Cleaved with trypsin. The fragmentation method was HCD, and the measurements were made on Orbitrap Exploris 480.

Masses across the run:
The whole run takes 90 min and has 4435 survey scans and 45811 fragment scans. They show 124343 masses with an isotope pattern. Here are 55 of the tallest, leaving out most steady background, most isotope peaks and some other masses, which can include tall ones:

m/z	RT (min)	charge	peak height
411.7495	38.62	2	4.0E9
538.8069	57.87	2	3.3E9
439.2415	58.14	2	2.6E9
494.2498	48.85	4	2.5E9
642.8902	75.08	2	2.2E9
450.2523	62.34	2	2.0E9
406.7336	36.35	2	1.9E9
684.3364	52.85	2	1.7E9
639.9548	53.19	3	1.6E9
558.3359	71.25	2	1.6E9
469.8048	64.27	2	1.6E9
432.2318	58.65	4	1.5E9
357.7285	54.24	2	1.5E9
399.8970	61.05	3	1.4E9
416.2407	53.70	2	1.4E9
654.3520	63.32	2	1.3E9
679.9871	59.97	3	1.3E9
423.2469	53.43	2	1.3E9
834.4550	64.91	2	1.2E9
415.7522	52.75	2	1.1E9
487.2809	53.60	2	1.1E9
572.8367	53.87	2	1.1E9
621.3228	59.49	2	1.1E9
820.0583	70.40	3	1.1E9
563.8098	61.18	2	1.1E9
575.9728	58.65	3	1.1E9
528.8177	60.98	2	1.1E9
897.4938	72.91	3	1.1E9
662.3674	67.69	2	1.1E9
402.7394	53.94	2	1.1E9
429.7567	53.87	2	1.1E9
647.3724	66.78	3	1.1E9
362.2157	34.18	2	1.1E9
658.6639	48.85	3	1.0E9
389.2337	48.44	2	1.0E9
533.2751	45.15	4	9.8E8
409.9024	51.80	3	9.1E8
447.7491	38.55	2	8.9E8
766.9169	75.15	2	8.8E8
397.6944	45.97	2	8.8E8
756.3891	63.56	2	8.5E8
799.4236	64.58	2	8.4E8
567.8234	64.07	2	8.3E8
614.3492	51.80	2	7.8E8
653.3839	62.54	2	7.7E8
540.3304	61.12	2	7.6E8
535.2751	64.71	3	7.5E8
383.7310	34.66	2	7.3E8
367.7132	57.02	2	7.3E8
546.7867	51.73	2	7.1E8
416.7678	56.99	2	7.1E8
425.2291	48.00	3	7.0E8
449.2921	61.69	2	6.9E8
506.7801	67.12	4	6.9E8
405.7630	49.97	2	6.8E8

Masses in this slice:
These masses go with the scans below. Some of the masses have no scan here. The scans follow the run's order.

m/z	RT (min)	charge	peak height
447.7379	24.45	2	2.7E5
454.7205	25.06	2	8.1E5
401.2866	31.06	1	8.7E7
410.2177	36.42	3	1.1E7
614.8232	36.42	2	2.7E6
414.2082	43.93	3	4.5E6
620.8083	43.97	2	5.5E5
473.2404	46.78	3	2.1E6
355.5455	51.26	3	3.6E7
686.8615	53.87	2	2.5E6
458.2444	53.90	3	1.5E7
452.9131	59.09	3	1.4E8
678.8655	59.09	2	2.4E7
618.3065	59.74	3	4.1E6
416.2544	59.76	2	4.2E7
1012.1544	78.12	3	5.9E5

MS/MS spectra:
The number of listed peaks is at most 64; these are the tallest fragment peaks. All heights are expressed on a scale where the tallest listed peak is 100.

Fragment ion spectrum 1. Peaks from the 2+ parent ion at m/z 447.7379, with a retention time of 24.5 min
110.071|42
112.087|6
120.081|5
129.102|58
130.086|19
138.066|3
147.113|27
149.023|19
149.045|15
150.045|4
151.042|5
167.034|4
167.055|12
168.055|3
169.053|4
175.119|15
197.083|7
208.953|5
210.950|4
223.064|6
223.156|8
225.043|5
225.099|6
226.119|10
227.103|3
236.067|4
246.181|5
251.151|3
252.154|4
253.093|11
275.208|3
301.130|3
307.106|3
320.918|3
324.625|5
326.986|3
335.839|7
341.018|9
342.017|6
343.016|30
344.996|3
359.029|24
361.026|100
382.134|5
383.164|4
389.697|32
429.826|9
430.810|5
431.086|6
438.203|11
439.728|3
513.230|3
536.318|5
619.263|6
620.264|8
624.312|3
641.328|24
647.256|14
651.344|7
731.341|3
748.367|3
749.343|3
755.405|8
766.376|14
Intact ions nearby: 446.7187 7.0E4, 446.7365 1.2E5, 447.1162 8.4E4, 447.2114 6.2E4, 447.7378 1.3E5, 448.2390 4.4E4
Interpreted peaks: {"147.113": "y1 +K", "275.208": "y2 +K", "536.318": "y4 +FN", "651.344": "y5 +D", "766.376": "y6 +D", "620.264": "b5", "748.367": "b6 +K", "129.102": "y1-18", "130.086": "y1-17", "749.343": "y6-17", "226.119": "b2-18", "227.103": "b2-17", "731.341": "b6-17", "120.081": "F immonium"}
Top candidate: KDDFNKK [firm]

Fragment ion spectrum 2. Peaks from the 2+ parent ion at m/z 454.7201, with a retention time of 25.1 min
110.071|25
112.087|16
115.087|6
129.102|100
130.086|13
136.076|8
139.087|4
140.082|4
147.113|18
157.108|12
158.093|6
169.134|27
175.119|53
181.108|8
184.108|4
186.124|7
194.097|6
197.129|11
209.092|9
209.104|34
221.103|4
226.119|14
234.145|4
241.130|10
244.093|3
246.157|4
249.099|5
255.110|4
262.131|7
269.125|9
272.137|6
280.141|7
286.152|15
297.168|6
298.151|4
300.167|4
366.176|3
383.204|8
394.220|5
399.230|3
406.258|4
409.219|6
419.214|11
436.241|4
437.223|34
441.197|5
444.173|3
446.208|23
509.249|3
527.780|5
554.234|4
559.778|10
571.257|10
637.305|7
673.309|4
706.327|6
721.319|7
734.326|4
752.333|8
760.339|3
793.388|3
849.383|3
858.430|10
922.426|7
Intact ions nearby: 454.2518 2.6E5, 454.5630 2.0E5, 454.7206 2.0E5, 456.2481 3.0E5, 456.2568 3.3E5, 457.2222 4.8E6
Interpreted peaks: {"175.119": "y1 +R", "509.249": "y4 +GNY", "637.305": "y5 +Q", "752.333": "y6 +D", "272.137": "b2 +RD", "571.257": "b5 +QGN", "734.326": "b6 +Y", "157.108": "y1-18", "158.093": "y1-17", "255.110": "b2-17", "554.234": "b5-17", "706.327": "a6", "446.208": "precursor-17^2+", "112.087": "R-17 immonium", "136.076": "Y immonium"}
Top candidate: RDQGNYR [firm]

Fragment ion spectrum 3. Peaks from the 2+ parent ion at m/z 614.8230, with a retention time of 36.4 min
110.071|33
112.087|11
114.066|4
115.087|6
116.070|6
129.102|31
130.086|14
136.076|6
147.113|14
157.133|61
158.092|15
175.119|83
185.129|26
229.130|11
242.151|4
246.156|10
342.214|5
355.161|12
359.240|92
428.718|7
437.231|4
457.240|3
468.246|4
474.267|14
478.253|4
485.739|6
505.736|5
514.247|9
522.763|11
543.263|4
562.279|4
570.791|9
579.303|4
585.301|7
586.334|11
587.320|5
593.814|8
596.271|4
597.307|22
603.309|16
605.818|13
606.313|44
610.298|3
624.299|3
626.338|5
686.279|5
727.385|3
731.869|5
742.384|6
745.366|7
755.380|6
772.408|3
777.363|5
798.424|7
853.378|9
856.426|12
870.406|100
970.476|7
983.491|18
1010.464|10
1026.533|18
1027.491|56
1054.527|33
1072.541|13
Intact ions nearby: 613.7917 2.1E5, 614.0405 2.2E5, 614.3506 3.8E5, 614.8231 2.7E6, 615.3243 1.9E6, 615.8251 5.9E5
Interpreted peaks: {"175.119": "y1 +R", "246.156": "y2 +A", "359.240": "y3 +L", "474.267": "y4 +D", "603.309": "y5 +E", "437.231": "y7^2+ +NR", "522.763": "y9^2+ +GN", "579.303": "y10^2+ +L", "185.129": "b2 +AL", "242.151": "b3 +G", "626.338": "b6 +NNR", "755.380": "b7 +E", "870.406": "b8 +D", "983.491": "b9 +L", "1054.527": "b10 +A", "158.092": "y1-17", "229.130": "y2-17", "342.214": "y3-17", "457.240": "y4-17", "585.301": "y5-18", "742.384": "y6-17", "856.426": "y7-17", "428.718": "y7-17^2+", "970.476": "y8-17", "485.739": "y8-17^2+", "1027.491": "y9-17", "514.247": "y9-17^2+", "570.791": "y10-17^2+", "853.378": "b8-17", "157.133": "a2", "727.385": "a7", "1026.533": "a10", "605.818": "precursor-18^2+", "606.313": "precursor-17^2+", "112.087": "R-17 immonium"}
Top candidate: ALGNNREDLAR [firm]

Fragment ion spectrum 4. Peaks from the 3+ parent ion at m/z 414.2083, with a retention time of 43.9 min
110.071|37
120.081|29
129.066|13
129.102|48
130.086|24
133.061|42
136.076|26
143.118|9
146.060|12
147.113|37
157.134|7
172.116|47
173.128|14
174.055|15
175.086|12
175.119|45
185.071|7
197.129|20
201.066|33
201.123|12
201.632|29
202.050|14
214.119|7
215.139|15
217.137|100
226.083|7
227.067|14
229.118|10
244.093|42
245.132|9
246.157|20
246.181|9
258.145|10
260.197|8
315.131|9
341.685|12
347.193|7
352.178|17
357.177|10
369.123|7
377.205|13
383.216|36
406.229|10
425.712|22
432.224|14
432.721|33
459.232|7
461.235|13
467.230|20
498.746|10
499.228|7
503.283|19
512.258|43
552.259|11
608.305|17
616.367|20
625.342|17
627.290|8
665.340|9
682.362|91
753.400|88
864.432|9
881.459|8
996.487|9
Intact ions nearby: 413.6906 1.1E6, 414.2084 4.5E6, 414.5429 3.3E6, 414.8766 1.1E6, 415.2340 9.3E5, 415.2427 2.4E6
Interpreted peaks: {"175.119": "y1 +R", "246.157": "y2 +A", "383.216": "y3 +H", "512.258": "y4 +E", "625.342": "y5 +L", "682.362": "y6 +G", "341.685": "y6^2+", "753.400": "y7 +A", "377.205": "y7^2+", "881.459": "y8 +Q", "996.487": "y9 +D", "498.746": "y9^2+", "245.132": "b2 +ML", "665.340": "y6-17", "864.432": "y8-17", "432.224": "y8-18^2+", "432.721": "y8-17^2+", "217.137": "a2", "129.066": "AG internal", "201.123": "LD-28 internal", "229.118": "LD internal", "244.093": "DQ internal", "315.131": "DQA internal", "357.177": "LDQ internal", "110.071": "H immonium"}
Top candidate: MLDQAGLEHAR [firm]

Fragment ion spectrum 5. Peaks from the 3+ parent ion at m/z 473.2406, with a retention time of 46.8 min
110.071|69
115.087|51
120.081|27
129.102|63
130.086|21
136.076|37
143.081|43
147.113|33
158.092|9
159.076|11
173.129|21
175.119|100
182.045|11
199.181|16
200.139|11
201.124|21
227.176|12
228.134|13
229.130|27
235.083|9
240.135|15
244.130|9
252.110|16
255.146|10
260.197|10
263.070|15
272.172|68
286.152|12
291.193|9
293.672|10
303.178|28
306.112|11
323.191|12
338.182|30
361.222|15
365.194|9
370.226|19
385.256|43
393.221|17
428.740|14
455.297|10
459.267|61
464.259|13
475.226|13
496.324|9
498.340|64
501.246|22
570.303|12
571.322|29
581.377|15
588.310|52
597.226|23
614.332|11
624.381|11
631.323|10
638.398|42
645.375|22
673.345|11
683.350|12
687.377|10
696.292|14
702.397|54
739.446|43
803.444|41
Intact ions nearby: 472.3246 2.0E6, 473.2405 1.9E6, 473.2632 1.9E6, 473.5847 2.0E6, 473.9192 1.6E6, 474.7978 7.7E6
Interpreted peaks: {"175.119": "y1 +R", "303.178": "y2 +Q", "459.267": "y4 +GV", "588.310": "y5 +E", "201.124": "b2 +SL", "338.182": "b3 +H", "501.246": "b4 +Y", "614.332": "b5 +L", "158.092": "y1-17", "286.152": "y2-17", "570.303": "y5-18", "683.350": "b6-18", "173.129": "a2", "110.071": "H immonium", "136.076": "Y immonium"}
Top candidate: SLHYLSEEGVQR [firm]

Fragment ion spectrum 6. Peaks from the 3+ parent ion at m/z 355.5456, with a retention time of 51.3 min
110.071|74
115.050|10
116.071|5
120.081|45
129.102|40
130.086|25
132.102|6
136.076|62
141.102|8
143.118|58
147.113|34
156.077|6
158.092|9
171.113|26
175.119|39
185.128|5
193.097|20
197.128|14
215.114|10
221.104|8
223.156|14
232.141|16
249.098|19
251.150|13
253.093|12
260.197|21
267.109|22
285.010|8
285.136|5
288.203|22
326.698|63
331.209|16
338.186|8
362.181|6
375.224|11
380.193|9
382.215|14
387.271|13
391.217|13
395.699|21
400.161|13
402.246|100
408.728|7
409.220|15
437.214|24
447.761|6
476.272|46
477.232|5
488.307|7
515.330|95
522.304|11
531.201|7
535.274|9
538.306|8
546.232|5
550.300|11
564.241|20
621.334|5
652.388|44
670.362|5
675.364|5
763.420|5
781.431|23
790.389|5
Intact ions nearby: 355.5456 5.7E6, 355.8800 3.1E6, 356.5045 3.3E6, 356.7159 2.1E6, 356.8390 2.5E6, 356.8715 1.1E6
Interpreted peaks: {"175.119": "y1 +R", "232.141": "y2 +G", "331.209": "y3 +V", "402.246": "y4 +A", "515.330": "y5 +I", "652.388": "y6 +H", "326.698": "y6^2+", "781.431": "y7 +E", "391.217": "y7^2+", "447.761": "y8^2+ +L", "476.272": "y9^2+ +G", "171.113": "b2 +IG", "550.300": "b5 +LEH", "158.092": "y1-17", "215.114": "y2-17", "763.420": "y7-18", "382.215": "y7-18^2+", "143.118": "a2", "522.304": "a5", "185.128": "IA internal", "223.156": "HI-28 internal", "249.098": "EH-18 internal", "251.150": "HI internal", "267.109": "EH internal", "362.181": "LEH-18 internal", "380.193": "LEH internal", "437.214": "GLEH internal", "110.071": "H immonium"}
Top candidate: IGLEHIAVGR [firm]

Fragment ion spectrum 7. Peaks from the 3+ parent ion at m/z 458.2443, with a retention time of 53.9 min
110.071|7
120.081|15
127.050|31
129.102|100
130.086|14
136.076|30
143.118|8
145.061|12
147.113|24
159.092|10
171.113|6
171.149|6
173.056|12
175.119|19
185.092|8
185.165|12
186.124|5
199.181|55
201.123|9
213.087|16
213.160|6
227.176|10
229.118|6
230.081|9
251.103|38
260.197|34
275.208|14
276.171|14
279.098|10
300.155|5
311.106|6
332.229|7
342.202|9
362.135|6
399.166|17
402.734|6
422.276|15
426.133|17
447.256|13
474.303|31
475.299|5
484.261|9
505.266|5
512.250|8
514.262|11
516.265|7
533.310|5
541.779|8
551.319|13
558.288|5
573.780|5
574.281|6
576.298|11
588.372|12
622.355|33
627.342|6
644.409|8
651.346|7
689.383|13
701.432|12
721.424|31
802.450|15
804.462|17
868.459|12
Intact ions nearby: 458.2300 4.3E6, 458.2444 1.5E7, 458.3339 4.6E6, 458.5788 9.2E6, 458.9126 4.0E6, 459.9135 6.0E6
Interpreted peaks: {"147.113": "y1 +K", "275.208": "y2 +K", "422.276": "y3 +F", "551.319": "y4 +E", "622.355": "y5 +A", "721.424": "y6 +V", "868.459": "y7 +M[Oxidation]", "516.265": "y8^2+ +Y", "573.780": "y9^2+ +D", "227.176": "b2 +LI", "342.202": "b3 +D", "505.266": "b4 +Y", "129.102": "y1-18", "130.086": "y1-17", "533.310": "y4-18", "804.462": "y7-64", "541.779": "y9-64^2+", "199.181": "a2", "300.155": "VAE internal", "426.133": "DYM[Oxidation] internal", "120.081": "F immonium", "136.076": "Y immonium", "574.281": "y9^2+ isotope"}
Top candidate: LIDYM[Oxidation]VAEFKK [firm]

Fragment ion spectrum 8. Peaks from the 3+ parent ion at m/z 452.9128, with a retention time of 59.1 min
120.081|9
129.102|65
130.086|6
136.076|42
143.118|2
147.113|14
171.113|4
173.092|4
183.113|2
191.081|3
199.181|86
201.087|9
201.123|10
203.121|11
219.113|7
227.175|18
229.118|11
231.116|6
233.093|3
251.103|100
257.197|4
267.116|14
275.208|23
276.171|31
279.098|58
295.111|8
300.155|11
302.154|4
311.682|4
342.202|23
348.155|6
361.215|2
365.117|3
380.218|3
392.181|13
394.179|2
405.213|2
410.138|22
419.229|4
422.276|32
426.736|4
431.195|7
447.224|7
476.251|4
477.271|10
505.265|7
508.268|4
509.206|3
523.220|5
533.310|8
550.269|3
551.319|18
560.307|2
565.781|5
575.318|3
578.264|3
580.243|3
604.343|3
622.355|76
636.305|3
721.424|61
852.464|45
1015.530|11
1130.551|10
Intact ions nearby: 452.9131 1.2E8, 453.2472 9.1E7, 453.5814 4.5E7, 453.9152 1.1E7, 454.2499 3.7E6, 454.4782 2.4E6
Against scan 7, this peptide measures about 15.99 Da lighter. The peaks in common include scan 7's b3, b4, y1, y2, y3, y4, y5 and y6. Shifted by that mass, divided by the ion's charge: scan 7's y7 to 852.464, y8^2+ to 508.268, y9^2+ to 565.781.
Interpreted peaks: {"147.113": "y1 +K", "275.208": "y2 +K", "422.276": "y3 +F", "551.319": "y4 +E", "622.355": "y5 +A", "311.682": "y5^2+", "721.424": "y6 +V", "361.215": "y6^2+", "852.464": "y7 +M", "426.736": "y7^2+", "1015.530": "y8 +Y", "508.268": "y8^2+", "1130.551": "y9 +D", "565.781": "y9^2+", "227.175": "b2 +LI", "342.202": "b3 +D", "505.265": "b4 +Y", "636.305": "b5 +M", "129.102": "y1-18", "130.086": "y1-17", "257.197": "y2-18", "533.310": "y4-18", "604.343": "y5-18", "199.181": "a2", "477.271": "a4", "143.118": "VA-28 internal", "171.113": "VA internal", "173.092": "AE-28 internal", "201.087": "AE internal", "201.123": "ID-28 internal", "203.121": "MV-28 internal", "229.118": "ID internal", "231.116": "MV internal", "251.103": "DY-28 internal", "267.116": "YM-28 internal", "276.171": "FK internal", "279.098": "DY internal", "295.111": "YM internal", "300.155": "VAE internal", "302.154": "MVA internal", "348.155": "AEF internal", "392.181": "IDY internal", "394.179": "YMV internal", "405.213": "EFK internal", "410.138": "DYM internal", "431.195": "MVAE internal", "447.224": "VAEF internal", "476.251": "AEFK internal", "509.206": "DYMV internal", "523.220": "IDYM internal", "120.081": "F immonium", "136.076": "Y immonium"}
Top candidate: LIDYMVAEFKK [firm]

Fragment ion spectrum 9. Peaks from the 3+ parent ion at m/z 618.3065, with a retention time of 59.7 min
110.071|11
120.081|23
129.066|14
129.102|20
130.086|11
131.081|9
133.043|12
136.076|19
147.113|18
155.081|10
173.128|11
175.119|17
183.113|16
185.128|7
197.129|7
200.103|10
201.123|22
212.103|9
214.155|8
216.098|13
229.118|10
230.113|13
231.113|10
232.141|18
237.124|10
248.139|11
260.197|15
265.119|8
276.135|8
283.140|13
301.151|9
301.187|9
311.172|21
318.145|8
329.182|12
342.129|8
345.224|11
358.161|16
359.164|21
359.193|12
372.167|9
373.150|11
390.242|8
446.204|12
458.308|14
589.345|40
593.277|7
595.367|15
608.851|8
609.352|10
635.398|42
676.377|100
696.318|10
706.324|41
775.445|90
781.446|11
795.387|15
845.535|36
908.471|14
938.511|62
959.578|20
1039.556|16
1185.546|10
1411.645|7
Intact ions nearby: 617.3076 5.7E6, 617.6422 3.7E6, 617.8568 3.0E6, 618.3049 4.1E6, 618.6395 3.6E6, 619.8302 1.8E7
Interpreted peaks: {"175.119": "y1 +R", "232.141": "y2 +G", "345.224": "y3 +I", "458.308": "y4 +L", "595.367": "y5 +H", "781.446": "y6 +W", "1185.546": "y9 +DC[Carbamidomethyl]E", "593.277": "y9^2+", "1411.645": "y11 +PE", "706.324": "y11^2+", "201.123": "b2 +VT", "329.182": "b3 +Q", "183.113": "b2-18", "311.172": "b3-18", "173.128": "a2", "301.187": "a3", "342.129": "PED internal", "110.071": "H immonium", "133.043": "C(cam) immonium"}
Top candidate: VTQLPEDC[Carbamidomethyl]EWHLIGR [firm]

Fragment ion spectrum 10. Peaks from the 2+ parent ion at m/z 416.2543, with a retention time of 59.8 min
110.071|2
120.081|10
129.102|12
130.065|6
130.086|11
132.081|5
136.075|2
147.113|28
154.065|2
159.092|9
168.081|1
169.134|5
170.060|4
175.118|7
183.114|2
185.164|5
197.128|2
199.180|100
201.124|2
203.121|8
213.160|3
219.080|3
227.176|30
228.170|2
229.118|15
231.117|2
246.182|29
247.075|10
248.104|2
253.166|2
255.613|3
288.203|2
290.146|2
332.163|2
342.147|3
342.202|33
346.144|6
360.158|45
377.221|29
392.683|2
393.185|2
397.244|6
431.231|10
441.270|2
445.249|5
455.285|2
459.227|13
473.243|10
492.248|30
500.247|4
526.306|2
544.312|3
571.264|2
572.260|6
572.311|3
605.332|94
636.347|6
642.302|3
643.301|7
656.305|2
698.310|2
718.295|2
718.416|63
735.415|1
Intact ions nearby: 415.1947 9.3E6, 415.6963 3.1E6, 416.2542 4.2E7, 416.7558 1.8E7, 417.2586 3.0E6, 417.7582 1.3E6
Interpreted peaks: {"147.113": "y1 +K", "246.182": "y2 +V", "377.221": "y3 +M", "492.248": "y4 +D", "605.332": "y5 +L", "718.416": "y6 +L", "227.176": "b2 +IL", "455.285": "b4 +LD", "129.102": "y1-18", "130.086": "y1-17", "228.170": "y2-18", "199.180": "a2", "201.124": "LD-28 internal", "203.121": "MV-28 internal", "219.080": "DM-28 internal", "229.118": "LD internal", "231.117": "MV internal", "247.075": "DM internal", "342.202": "LLD internal", "346.144": "DMV internal", "360.158": "LDM internal", "459.227": "LDMV internal", "473.243": "LLDM internal"}
Top candidate: ILLDMVK [firm]

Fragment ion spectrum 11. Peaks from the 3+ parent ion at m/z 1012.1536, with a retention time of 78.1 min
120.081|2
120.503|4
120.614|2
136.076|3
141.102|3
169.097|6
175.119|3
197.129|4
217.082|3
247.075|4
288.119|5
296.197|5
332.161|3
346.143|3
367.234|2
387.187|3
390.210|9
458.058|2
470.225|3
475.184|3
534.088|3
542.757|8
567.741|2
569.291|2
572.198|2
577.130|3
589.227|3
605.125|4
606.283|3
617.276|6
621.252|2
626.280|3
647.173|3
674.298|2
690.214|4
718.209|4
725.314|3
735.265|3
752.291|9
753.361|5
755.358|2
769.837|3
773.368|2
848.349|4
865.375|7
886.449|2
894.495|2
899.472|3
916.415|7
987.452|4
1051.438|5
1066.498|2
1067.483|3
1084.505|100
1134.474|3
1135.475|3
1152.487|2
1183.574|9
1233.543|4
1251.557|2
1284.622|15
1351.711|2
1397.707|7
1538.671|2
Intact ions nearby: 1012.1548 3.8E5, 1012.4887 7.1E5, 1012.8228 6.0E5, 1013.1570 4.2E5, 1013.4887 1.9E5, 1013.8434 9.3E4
Interpreted peaks: {"175.119": "y1 +R", "390.210": "y3 +SQ", "606.283": "y5 +TD", "916.415": "y7 +YF", "987.452": "y8 +A", "1084.505": "y9 +P", "542.757": "y9^2+", "1183.574": "y10 +V", "1284.622": "y11 +T", "1397.707": "y12 +I", "247.075": "b2 +MD", "346.143": "b3 +V", "475.184": "b4 +E", "589.227": "b5 +N", "752.291": "b6 +Y", "865.375": "b7 +L", "1051.438": "b9 +GE", "1152.487": "b10 +T", "1251.557": "b11 +V", "1538.671": "b14 +SEA", "1066.498": "y9-18", "1067.483": "y9-17", "572.198": "b5-17", "735.265": "b6-17", "848.349": "b7-17", "1134.474": "b10-18", "1233.543": "b11-18", "141.102": "PA-28 internal", "169.097": "PA internal", "197.129": "VP internal", "217.082": "SE internal", "288.119": "GET internal", "332.161": "PAY internal", "387.187": "GETV internal", "120.081": "F immonium", "136.076": "Y immonium", "1135.475": "b10-18 isotope"}
Top candidate: MDVENYLGETVSEAVITVPAYFTDSQR [firm]

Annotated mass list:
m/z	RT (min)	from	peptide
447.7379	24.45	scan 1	KDDFNKK
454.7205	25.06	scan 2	RDQGNYR
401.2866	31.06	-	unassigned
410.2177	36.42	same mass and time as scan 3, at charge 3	ALGNNREDLAR
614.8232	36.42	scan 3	ALGNNREDLAR
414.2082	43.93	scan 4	MLDQAGLEHAR
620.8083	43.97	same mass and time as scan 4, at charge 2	MLDQAGLEHAR
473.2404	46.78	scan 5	SLHYLSEEGVQR
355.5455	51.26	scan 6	IGLEHIAVGR
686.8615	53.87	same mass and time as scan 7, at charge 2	LIDYM[Oxidation]VAEFKK
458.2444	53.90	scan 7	LIDYM[Oxidation]VAEFKK
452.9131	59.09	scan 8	LIDYMVAEFKK
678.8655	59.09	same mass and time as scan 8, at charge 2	LIDYMVAEFKK
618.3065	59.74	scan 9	VTQLPEDC[Carbamidomethyl]EWHLIGR
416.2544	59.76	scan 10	ILLDMVK
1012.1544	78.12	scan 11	MDVENYLGETVSEAVITVPAYFTDSQR